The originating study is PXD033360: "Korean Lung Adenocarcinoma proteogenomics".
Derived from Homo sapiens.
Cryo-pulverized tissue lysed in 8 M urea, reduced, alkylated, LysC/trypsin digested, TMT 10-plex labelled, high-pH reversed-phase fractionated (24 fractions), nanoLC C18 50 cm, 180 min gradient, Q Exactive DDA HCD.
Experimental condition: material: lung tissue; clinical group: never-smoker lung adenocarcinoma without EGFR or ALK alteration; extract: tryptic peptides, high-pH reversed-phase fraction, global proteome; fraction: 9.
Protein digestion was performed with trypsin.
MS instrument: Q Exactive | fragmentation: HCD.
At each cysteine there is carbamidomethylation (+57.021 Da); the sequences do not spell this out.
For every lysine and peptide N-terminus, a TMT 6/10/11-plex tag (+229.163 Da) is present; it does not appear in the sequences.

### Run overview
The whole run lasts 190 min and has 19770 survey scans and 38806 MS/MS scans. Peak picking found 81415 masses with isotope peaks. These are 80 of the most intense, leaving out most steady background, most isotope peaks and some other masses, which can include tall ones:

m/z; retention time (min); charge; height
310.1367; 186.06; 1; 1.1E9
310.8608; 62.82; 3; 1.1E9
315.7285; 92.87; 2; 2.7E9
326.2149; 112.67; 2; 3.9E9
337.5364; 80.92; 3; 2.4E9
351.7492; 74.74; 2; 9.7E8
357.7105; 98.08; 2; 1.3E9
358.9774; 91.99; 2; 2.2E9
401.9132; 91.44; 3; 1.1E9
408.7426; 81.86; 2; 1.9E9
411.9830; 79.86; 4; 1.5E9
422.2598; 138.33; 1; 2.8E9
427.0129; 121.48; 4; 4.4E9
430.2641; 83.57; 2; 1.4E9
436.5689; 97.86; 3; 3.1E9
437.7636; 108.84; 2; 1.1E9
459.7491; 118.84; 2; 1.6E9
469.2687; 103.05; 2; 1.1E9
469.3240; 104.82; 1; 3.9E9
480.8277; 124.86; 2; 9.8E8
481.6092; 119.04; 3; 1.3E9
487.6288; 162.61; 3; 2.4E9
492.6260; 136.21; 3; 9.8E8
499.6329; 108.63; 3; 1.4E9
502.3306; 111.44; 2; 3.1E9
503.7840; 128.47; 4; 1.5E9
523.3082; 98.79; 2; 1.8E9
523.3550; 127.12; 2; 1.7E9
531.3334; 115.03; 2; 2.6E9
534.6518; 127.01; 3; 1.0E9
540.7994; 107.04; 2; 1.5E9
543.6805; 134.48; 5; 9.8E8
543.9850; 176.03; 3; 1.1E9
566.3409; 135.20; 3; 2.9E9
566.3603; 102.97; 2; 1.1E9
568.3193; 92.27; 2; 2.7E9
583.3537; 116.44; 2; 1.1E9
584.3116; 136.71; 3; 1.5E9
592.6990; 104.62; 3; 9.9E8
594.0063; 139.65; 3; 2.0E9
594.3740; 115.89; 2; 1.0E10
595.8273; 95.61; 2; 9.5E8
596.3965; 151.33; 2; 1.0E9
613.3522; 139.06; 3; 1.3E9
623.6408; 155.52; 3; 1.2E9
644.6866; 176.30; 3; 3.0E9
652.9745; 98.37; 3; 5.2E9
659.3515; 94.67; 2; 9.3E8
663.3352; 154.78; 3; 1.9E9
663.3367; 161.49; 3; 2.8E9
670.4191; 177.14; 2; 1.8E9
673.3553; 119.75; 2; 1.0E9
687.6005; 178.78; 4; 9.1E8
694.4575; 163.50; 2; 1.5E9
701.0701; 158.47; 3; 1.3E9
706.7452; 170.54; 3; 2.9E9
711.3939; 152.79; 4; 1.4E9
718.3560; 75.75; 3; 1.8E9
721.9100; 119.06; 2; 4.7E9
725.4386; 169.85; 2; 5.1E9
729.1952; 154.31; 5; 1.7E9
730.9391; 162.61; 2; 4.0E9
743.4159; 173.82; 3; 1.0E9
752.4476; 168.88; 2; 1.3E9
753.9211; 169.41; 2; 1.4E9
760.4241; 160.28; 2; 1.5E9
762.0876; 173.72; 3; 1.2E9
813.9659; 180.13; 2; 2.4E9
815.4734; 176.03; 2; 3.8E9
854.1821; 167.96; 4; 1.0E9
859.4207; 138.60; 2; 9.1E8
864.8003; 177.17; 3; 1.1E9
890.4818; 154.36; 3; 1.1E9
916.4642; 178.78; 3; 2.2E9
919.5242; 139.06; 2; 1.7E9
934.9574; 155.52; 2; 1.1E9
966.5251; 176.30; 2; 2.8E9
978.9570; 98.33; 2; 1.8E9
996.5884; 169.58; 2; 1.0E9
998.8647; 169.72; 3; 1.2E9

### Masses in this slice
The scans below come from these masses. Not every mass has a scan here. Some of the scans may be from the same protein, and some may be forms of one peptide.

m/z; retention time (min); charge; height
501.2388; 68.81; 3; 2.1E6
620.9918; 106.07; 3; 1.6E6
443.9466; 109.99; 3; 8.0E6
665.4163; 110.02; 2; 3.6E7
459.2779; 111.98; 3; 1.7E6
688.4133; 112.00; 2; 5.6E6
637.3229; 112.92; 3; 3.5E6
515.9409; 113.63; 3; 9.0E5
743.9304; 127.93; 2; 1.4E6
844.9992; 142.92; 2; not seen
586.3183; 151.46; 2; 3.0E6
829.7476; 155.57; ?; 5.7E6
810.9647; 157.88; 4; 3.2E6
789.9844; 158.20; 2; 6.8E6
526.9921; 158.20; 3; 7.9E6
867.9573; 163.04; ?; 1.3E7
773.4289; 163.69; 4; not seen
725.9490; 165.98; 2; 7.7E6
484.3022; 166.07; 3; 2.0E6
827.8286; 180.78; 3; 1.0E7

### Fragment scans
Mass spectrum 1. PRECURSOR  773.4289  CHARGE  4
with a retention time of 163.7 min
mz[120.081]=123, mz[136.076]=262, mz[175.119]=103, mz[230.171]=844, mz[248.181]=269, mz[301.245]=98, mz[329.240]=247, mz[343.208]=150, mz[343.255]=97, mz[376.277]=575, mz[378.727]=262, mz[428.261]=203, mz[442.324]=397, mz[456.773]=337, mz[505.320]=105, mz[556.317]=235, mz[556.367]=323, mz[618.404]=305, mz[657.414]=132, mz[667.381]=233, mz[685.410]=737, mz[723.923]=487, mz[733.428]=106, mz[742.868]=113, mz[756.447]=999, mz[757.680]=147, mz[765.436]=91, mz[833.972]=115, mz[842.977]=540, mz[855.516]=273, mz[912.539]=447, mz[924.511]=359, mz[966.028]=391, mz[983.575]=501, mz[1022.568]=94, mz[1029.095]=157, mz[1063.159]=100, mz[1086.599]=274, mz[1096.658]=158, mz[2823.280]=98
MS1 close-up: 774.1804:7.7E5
Peaks accounted for: {"b5": 756.447, "tag ion": 230.171, "b4": 685.410, "y1": 376.277, "y12(2+)": 842.977, "b8": 983.575, "y10(2+)": 723.923, "b7": 912.539, "b2": 442.324, "y13(2+)": 924.511, "b3": 556.367, "y3": 618.404, "b6": 855.516, "imm Y": 136.076, "b1": 329.240, "y9(2+)": 667.381, "b9": 1096.658, "a4": 657.414, "y12-H2O(2+)": 833.972, "y4": 733.428, "y2": 505.320, "a1": 301.245, "y11-H2O(2+)": 765.436}
Top hit: VLNEAVGALM(+15.99)YHTITLTREDLEK
Confidence: 0.99

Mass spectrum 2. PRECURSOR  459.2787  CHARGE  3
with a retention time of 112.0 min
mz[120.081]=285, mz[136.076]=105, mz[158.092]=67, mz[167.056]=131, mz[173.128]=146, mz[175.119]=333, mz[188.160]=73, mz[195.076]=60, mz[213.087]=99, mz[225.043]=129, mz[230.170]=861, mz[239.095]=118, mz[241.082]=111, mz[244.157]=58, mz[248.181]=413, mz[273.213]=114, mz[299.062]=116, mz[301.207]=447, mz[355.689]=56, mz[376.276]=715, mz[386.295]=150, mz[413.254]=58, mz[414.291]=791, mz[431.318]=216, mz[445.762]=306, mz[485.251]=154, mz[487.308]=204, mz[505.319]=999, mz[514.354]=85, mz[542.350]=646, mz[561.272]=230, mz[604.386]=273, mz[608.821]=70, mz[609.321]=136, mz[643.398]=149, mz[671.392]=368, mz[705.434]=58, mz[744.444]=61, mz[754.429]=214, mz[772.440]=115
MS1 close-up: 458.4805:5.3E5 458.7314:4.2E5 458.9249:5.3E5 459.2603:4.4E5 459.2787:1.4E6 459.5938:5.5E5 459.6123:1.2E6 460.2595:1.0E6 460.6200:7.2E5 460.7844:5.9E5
Peaks accounted for: {"y2": 505.319, "tag ion": 230.170, "b2": 414.291, "y1": 376.276, "b3": 542.350, "b1": 301.207, "b4": 671.392, "y3": 604.386, "b5-H2O": 754.429, "y2-H2O": 487.308, "a2": 386.295, "a4": 643.398, "b5": 772.440, "a1": 273.213, "a3": 514.354, "a5": 744.444, "y4": 705.434, "y2-H2O(2+)": 244.157}
Top hit: AIQETVEK
Confidence: 0.99

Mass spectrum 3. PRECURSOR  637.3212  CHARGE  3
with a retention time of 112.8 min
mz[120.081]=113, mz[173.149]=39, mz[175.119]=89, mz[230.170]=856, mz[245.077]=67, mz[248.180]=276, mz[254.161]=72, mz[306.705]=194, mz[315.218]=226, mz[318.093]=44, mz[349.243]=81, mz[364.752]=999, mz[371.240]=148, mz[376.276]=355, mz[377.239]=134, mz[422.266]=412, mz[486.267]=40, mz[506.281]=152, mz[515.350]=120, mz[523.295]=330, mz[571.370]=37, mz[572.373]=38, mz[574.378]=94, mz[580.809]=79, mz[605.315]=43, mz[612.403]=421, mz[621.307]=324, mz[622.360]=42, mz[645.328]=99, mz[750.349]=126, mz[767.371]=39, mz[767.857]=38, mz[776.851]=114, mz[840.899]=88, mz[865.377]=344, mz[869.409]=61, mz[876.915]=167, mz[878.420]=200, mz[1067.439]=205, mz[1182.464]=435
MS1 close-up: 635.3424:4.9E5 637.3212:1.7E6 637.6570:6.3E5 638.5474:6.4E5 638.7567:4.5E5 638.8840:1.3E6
Peaks accounted for: {"y4(2+)": 364.752, "tag ion": 230.170, "b8": 1182.464, "y3-NH3": 612.403, "y5(2+)": 422.266, "y1": 376.276, "b5": 865.377, "y7(2+)": 523.295, "b3": 621.307, "y3(2+)": 315.218, "b7": 1067.439, "y3-NH3(2+)": 306.705, "b2": 506.281, "b1": 377.239, "b4": 750.349, "y2-NH3": 515.350, "imm F": 120.081, "y9(2+)": 645.328, "a1": 349.243, "y8(2+)": 580.809, "internal PR": 254.161, "internal ED": 245.077, "internal DSD": 318.093, "y11(2+)": 767.371}
Top hit: FEDEDSDDVPRK
Confidence: 0.99

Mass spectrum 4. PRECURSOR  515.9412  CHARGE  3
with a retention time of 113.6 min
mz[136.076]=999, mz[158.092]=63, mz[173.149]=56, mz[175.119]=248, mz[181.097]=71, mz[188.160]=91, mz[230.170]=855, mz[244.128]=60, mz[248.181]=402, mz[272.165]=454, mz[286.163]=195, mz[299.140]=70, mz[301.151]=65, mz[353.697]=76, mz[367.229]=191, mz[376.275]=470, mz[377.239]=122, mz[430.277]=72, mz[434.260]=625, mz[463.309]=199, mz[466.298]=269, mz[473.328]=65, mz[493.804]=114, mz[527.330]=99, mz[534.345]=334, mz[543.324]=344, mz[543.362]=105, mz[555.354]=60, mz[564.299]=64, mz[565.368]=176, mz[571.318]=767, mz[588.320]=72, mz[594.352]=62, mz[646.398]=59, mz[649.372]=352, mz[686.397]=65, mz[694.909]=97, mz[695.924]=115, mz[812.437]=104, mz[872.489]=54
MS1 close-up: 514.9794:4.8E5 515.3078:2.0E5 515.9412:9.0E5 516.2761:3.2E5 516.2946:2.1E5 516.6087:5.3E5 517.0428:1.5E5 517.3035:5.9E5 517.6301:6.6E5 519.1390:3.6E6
Peaks accounted for: {"imm Y": 136.076, "tag ion": 230.170, "b3": 571.318, "b2": 434.260, "y1": 376.275, "y4": 649.372, "a3": 543.324, "y3": 534.345, "y2": 463.309, "b3(2+)": 286.163, "b1": 377.239, "y5": 812.437}
Top hit: FGHYYDASK
Confidence: 0.99

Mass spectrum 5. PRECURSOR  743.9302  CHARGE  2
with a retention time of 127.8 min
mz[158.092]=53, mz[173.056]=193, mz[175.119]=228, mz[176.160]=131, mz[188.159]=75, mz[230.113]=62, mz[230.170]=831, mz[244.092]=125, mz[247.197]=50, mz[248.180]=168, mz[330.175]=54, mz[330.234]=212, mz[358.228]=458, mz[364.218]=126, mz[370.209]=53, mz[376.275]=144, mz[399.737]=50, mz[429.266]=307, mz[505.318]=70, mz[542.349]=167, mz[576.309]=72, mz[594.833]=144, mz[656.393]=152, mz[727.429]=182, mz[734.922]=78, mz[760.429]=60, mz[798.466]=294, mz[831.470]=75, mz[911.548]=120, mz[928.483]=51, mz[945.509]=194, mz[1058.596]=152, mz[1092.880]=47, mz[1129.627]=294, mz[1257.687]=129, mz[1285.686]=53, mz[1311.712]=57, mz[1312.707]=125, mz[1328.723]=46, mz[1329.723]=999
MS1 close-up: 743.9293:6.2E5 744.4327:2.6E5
Peaks accounted for: {"tag ion": 230.170, "b1": 358.228, "b2": 429.266, "b6": 798.466, "y11": 1129.627, "y1": 175.119, "a1": 330.234, "y9": 945.509, "b5": 727.429, "b3": 542.349, "y10": 1058.596, "b4": 656.393, "b7": 911.548, "p-H2O(2+)": 734.922, "y8": 831.470, "y5": 576.309, "internal TQ": 230.113, "y7": 760.429, "y3-NH3": 330.175, "y1-NH3": 158.092, "internal AINA": 370.209, "y9-NH3": 928.483}
Top hit: QAINAALTQATR
Confidence: 0.99

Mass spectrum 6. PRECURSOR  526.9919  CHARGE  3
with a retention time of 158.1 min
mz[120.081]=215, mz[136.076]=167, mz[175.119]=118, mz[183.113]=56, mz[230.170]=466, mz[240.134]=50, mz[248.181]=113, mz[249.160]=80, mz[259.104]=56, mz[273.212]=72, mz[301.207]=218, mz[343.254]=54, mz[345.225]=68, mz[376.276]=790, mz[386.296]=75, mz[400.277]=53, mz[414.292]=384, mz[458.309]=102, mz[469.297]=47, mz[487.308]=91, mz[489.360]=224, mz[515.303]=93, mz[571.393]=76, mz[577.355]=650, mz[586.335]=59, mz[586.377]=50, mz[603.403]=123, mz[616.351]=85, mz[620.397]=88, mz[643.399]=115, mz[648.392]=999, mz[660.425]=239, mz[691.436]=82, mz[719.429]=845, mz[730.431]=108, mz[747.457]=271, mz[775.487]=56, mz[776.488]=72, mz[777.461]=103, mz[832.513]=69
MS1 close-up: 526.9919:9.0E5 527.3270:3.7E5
Peaks accounted for: {"b4": 648.392, "b5": 719.429, "y1": 376.276, "b3": 577.355, "tag ion": 230.170, "b2": 414.292, "y5": 747.457, "y4": 660.425, "y2": 489.360, "b1": 301.207, "imm Y": 136.076, "y3": 603.403, "y4-NH3": 643.399, "y5-NH3": 730.431, "a4": 620.397, "a5": 691.436, "a2": 386.296, "a1": 273.212, "b6": 832.513, "internal SGN": 259.104, "y3-NH3": 586.377}
Top hit: AIYAALSGNLK
Confidence: 0.99
Another precursor seems to contribute: IGSEGQGFLIAVR, charge 3, m/z 525.97; its peaks: y1 175.119, y3 345.225, b2 400.277, y4 458.309, b3 487.308, y5 571.393, b4 616.351, y7 775.487

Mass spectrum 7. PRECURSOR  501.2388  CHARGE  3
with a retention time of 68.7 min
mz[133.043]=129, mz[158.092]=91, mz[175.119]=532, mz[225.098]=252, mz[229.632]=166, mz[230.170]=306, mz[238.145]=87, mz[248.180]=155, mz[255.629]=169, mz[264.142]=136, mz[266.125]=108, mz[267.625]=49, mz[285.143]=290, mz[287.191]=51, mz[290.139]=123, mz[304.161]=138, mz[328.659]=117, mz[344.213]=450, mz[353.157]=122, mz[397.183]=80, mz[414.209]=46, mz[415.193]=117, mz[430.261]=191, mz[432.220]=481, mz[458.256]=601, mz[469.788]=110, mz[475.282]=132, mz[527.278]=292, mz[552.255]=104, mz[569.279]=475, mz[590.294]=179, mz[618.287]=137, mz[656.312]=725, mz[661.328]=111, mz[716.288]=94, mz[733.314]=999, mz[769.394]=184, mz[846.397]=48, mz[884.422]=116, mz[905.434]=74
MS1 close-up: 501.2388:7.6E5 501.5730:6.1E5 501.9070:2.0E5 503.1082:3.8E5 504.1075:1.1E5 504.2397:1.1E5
Peaks accounted for: {"b5": 733.314, "y5": 656.312, "b3": 458.256, "y1": 175.119, "y3": 432.220, "y4": 569.279, "b2": 344.213, "tag ion": 230.170, "y4(2+)": 285.143, "internal SH": 225.098, "a3": 430.261, "y6": 769.394, "a4": 590.294, "y2": 304.161, "b4": 618.287, "imm C(cam)": 133.043, "internal SHQ": 353.157, "y3-NH3": 415.193, "y5(2+)": 328.659, "y7": 884.422, "internal HQ": 266.125, "y4-NH3": 552.255, "b5-NH3": 716.288, "y1-NH3": 158.092, "b1": 287.191, "b6": 846.397, "y3-H2O": 414.209}
Top hit: GGNCDLSHQER
Confidence: 0.99

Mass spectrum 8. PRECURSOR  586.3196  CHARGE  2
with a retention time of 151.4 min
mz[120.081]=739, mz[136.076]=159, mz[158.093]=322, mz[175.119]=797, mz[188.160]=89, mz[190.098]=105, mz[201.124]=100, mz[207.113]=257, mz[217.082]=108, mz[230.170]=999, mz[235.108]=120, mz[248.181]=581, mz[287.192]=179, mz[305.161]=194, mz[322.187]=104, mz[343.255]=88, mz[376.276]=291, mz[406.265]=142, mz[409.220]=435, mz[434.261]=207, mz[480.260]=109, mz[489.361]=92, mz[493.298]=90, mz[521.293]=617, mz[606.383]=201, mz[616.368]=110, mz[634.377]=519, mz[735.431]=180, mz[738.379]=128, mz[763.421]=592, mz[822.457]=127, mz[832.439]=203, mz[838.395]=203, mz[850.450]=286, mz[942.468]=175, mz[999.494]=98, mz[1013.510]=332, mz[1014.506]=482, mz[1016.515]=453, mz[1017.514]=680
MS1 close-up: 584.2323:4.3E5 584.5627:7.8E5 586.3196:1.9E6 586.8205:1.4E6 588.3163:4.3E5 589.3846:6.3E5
Peaks accounted for: {"tag ion": 230.170, "y1": 175.119, "imm F": 120.081, "b3": 521.293, "b5": 763.421, "b4": 634.377, "y3": 409.220, "y1-NH3": 158.093, "b6": 850.450, "internal FS-CO": 207.113, "b2": 434.261, "b6-H2O": 832.439, "a4": 606.383, "y2-NH3": 305.161, "b1": 287.192, "a2": 406.265, "y6": 738.379, "a6": 822.457, "internal FS": 235.108, "b4-H2O": 616.368, "internal ES": 217.082, "y2": 322.187, "internal SL": 201.124, "a3": 493.298}
Top hit: GFSLESFR
Confidence: 0.99

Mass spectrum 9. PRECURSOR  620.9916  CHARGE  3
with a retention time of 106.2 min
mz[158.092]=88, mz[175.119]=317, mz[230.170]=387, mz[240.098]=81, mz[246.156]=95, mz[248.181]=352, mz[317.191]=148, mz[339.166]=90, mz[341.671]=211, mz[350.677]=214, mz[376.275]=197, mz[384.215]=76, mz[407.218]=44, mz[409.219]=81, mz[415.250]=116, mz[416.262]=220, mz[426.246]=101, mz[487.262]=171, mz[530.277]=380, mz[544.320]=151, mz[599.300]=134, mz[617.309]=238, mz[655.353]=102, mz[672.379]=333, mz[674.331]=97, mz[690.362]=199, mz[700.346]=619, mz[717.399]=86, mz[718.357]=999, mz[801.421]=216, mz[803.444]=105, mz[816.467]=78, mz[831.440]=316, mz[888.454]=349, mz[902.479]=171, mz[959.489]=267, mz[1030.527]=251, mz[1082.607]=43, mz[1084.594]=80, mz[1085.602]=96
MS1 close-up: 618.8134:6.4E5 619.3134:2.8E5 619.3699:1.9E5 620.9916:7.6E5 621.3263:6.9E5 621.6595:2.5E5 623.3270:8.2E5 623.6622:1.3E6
Peaks accounted for: {"b5": 718.357, "b5-H2O": 700.346, "tag ion": 230.170, "b3": 530.277, "y8": 888.454, "y6": 672.379, "y1": 175.119, "b6": 831.440, "y9": 959.489, "y10": 1030.527, "b4": 617.309, "y4": 416.262, "y7": 801.421, "a5": 690.362, "b7": 902.479, "y5": 544.320, "y3": 317.191, "b4-H2O": 599.300, "b2": 415.250, "a6": 803.444, "y6-NH3": 655.353, "y2": 246.156, "y1-NH3": 158.092}
Top hit: GQDSTIAASEQQVAAR
Confidence: 0.99

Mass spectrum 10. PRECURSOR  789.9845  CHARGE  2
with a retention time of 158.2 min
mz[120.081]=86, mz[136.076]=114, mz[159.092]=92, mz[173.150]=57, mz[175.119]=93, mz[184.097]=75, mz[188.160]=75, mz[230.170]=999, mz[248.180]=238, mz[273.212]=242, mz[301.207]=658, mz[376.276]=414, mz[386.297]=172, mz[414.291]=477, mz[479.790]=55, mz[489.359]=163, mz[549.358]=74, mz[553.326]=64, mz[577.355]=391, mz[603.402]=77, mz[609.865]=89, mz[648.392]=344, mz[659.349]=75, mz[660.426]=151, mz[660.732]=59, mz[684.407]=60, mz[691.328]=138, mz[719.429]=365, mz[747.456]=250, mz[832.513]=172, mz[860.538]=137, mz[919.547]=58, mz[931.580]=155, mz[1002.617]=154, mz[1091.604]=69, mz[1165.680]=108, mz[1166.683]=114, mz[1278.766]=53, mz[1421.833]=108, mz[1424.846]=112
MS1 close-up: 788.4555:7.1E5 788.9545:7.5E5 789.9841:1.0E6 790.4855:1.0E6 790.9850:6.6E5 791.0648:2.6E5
The same neutral mass as scan 6, at another charge and at about the same time. The peaks in common include that scan's b4, b5, b6, y1, y2, y3, y4 and y5.
Peaks accounted for: {"tag ion": 230.170, "b1": 301.207, "b2": 414.291, "y1": 376.276, "b3": 577.355, "b5": 719.429, "b4": 648.392, "y5": 747.456, "a1": 273.212, "a2": 386.297, "b6": 832.513, "y2": 489.359, "y7": 931.580, "y8": 1002.617, "y4": 660.426, "y6": 860.538, "y9+i": 1166.683, "imm Y": 136.076, "y9": 1165.680, "y3": 603.402, "a3": 549.358, "b7": 919.547, "y10": 1278.766}
Top hit: AIYAALSGNLK
Confidence: 0.99

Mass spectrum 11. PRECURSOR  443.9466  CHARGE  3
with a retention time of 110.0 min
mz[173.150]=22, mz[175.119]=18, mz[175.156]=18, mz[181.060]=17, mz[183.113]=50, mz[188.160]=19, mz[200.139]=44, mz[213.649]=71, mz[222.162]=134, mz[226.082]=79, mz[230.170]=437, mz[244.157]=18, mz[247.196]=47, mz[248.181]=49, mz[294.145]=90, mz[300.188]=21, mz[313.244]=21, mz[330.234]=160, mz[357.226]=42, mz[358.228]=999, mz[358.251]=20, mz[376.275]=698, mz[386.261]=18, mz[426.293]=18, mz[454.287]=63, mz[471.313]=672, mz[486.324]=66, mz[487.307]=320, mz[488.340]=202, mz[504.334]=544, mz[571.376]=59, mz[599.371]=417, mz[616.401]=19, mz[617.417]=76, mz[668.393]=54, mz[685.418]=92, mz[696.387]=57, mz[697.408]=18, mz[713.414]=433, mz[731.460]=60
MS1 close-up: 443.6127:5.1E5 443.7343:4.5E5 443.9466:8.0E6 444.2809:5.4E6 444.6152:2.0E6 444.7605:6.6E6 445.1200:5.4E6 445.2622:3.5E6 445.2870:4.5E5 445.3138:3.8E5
Peaks accounted for: {"b1": 358.228, "y1": 376.275, "b2": 471.313, "y2": 504.334, "tag ion": 230.170, "b4": 713.414, "b3": 599.371, "y2-NH3": 487.307, "a1": 330.234, "a4": 685.418, "y3": 617.417, "y2-H2O": 486.324, "b2-NH3": 454.287, "y4": 731.460, "a3": 571.376, "b4-NH3": 696.387, "y2-NH3(2+)": 244.157}
Top hit: QIQNLQK
Confidence: 0.99

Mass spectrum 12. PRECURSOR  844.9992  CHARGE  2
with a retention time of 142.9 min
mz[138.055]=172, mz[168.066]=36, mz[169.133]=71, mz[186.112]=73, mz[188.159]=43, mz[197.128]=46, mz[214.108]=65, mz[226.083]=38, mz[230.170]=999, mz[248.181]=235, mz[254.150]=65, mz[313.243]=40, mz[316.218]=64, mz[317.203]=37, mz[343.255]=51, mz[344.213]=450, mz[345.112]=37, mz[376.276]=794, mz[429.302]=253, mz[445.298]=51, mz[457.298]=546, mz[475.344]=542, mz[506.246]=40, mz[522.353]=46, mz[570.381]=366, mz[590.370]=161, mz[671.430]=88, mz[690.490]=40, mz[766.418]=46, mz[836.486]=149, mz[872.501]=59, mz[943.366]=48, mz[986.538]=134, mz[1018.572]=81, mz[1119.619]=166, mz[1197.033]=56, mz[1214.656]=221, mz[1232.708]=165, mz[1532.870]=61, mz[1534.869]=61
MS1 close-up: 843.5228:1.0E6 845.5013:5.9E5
Peaks accounted for: {"tag ion": 230.170, "y1": 376.276, "b2": 457.298, "y2": 475.344, "b1": 344.213, "b3": 570.381, "a2": 429.302, "b9": 1214.656, "y8": 1119.619, "y9": 1232.708, "y3": 590.370, "p-NH3(2+)": 836.486, "b7": 986.538, "b4": 671.430, "y7": 1018.572, "a1": 316.218, "b6": 872.501}
Top hit: NILTSNNIDVK
Confidence: 0.99

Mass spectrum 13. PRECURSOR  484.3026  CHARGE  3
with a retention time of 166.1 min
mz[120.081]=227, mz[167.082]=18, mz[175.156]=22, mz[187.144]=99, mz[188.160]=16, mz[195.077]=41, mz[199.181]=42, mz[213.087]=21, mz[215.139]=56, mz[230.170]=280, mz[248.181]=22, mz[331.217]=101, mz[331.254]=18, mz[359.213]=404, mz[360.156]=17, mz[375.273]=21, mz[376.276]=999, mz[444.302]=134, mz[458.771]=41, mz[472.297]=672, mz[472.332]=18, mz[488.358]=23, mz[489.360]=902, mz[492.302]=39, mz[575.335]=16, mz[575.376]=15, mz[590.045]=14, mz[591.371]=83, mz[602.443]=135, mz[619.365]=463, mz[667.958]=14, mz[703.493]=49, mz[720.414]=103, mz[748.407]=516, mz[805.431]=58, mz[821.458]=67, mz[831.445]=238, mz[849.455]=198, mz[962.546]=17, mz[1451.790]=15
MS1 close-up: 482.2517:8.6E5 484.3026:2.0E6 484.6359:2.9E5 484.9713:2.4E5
Peaks accounted for: {"y1": 376.276, "y2": 489.360, "b2": 472.297, "b4": 748.407, "b3": 619.365, "b1": 359.213, "tag ion": 230.170, "b5-H2O": 831.445, "imm F": 120.081, "b5": 849.455, "y3": 602.443, "a2": 444.302, "a4": 720.414, "a1": 331.217, "internal TL-CO": 187.144, "a3": 591.371, "a5": 821.458, "internal TL": 215.139, "y4": 703.493, "y2-NH3": 472.332, "b6": 962.546}
Top hit: EIFETLIK
Confidence: 0.99

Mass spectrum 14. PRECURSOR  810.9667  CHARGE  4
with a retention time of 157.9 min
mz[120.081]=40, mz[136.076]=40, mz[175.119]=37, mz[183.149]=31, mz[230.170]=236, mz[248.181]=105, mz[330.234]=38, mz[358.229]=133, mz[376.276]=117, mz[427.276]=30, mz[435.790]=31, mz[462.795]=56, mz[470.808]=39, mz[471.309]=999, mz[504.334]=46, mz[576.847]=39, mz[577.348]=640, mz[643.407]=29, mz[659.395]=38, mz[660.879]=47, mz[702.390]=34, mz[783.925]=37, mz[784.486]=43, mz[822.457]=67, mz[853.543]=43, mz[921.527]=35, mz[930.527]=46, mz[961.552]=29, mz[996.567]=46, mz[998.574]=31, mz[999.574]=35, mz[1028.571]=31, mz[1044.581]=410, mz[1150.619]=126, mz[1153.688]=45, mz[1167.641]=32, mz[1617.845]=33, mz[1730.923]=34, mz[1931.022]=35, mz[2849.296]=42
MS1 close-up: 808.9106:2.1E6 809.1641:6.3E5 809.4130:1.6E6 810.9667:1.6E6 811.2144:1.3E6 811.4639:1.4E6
Peaks accounted for: {"b2": 471.309, "y8(2+)": 577.348, "b17(2+)": 1044.581, "tag ion": 230.170, "b1": 358.229, "b19(2+)": 1150.619, "y1": 376.276, "b5": 822.457, "y6-NH3(2+)": 462.795, "b10(2+)": 660.879, "b15(2+)": 930.527, "y2": 504.334, "y8": 1153.688, "y5-NH3": 853.543, "imm Y": 136.076, "a1": 330.234, "b4": 659.395, "b6": 921.527, "y5(2+)": 435.790, "y5-NH3(2+)": 427.276, "y3-NH3": 643.407}
Top hit: QLTSYVGSVRPLVTELDPDAPIRQK
Confidence: 0.99

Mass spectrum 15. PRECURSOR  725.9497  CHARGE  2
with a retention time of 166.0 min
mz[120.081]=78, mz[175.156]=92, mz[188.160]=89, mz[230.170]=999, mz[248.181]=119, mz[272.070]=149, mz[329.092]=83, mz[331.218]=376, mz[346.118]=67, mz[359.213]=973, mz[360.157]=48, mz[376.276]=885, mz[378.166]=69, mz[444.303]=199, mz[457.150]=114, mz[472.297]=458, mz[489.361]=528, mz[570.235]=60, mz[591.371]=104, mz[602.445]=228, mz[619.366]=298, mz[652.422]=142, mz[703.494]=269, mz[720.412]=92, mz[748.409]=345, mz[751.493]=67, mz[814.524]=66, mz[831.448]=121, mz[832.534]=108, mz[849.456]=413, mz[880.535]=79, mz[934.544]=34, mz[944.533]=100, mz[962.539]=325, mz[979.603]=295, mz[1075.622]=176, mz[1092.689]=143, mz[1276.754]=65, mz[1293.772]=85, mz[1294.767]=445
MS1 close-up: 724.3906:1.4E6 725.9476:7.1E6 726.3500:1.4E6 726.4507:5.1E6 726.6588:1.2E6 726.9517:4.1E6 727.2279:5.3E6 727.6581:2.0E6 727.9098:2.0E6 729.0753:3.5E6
The same neutral mass as scan 13, in a different charge state and at about the same time. Recurring here: that scan's b3, b4, b5, b6, y1, y2, y3 and y4.
Peaks accounted for: {"tag ion": 230.170, "b1": 359.213, "y1": 376.276, "y2": 489.361, "b2": 472.297, "b5": 849.456, "a1": 331.218, "b4": 748.409, "b6": 962.539, "b3": 619.366, "y6": 979.603, "y4": 703.494, "y3": 602.445, "a2": 444.303, "b7": 1075.622, "y7": 1092.689, "b5-H2O": 831.448, "y5": 832.534, "a3": 591.371, "b6-H2O": 944.533, "a4": 720.412, "imm F": 120.081, "internal FET": 378.166, "y5-H2O": 814.524, "internal FET-H2O": 360.157, "a6": 934.544}
Top hit: EIFETLIK
Confidence: 0.99

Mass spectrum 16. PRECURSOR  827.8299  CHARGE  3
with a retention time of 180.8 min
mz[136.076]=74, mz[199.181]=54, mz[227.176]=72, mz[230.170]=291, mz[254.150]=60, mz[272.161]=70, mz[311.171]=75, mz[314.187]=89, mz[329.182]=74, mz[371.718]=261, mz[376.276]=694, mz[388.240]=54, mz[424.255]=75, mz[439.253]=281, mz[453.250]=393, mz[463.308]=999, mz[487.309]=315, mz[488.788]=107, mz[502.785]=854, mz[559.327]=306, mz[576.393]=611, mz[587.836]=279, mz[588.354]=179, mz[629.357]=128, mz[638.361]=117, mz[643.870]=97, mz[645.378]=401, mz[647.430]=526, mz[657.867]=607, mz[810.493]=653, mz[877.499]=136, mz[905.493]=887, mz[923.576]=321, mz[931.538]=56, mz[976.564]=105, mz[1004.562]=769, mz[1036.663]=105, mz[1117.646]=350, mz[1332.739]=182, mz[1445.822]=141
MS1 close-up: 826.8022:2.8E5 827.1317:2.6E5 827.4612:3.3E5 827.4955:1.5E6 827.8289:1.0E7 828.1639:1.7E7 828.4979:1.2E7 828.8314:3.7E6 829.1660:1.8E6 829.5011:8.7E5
Peaks accounted for: {"y2": 463.308, "b7": 905.493, "b8": 1004.562, "y1": 376.276, "y5": 810.493, "y3": 576.393, "y4": 647.430, "b5": 645.378, "b9": 1117.646, "y6": 923.576, "b3": 487.309, "tag ion": 230.170, "b12": 1332.739, "b4": 588.354, "b13": 1445.822, "a7": 877.499, "y7": 1036.663, "a8": 976.564, "imm Y": 136.076, "internal LGTG": 329.182, "internal LI": 227.176, "internal LGT": 272.161, "internal LGT-H2O": 254.150, "internal LI-CO": 199.181, "b2": 388.240}
Top hit: TGVTGPYVLGTGLILYALSK
Confidence: 0.99

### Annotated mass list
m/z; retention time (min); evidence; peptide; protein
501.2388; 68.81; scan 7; GGNCDLSHQER; DSN1
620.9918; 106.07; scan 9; GQDSTIAASEQQVAAR; VCAN
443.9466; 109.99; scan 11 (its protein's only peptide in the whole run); QIQNLQK; PRKAR1A (rests on one peptide)
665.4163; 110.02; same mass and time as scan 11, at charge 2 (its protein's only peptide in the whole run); QIQNLQK; PRKAR1A (rests on one peptide)
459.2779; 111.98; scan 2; AIQETVEK; COG8
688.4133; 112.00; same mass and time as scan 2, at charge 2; AIQETVEK; COG8
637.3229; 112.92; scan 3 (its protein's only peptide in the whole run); FEDEDSDDVPRK; RBM25 (rests on one peptide)
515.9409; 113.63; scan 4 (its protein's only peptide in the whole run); FGHYYDASK; ELP4 (rests on one peptide)
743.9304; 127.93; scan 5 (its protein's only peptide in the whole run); QAINAALTQATR; CDHR2 (rests on one peptide)
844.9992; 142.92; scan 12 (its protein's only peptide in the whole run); NILTSNNIDVK; APOD (rests on one peptide)
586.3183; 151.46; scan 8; GFSLESFR; DSN1
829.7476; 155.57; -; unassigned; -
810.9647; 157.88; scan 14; QLTSYVGSVRPLVTELDPDAPIRQK; NUP107
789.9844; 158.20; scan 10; AIYAALSGNLK; NUP107
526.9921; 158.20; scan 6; AIYAALSGNLK; NUP107
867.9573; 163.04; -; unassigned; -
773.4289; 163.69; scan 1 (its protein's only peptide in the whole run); VLNEAVGALM(+15.99)YHTITLTREDLEK; CTBP1 (rests on one peptide)
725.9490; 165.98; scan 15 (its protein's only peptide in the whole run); EIFETLIK; GFPT2 (rests on one peptide)
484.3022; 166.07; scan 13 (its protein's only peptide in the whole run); EIFETLIK; GFPT2 (rests on one peptide)
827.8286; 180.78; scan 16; TGVTGPYVLGTGLILYALSK; ATP5PB

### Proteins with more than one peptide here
- Scans 6, 10 and 14: 2 peptides of Nuclear pore complex protein Nup107 (NUP107, P57740). These scans cover residues 308-332 and 426-436 of its 925 residues.
- Scans 7 and 8: 2 peptides of Kinetochore-associated protein DSN1 homolog (DSN1, Q9H410). These scans cover residues 62-72 and 158-165 of its 356 residues.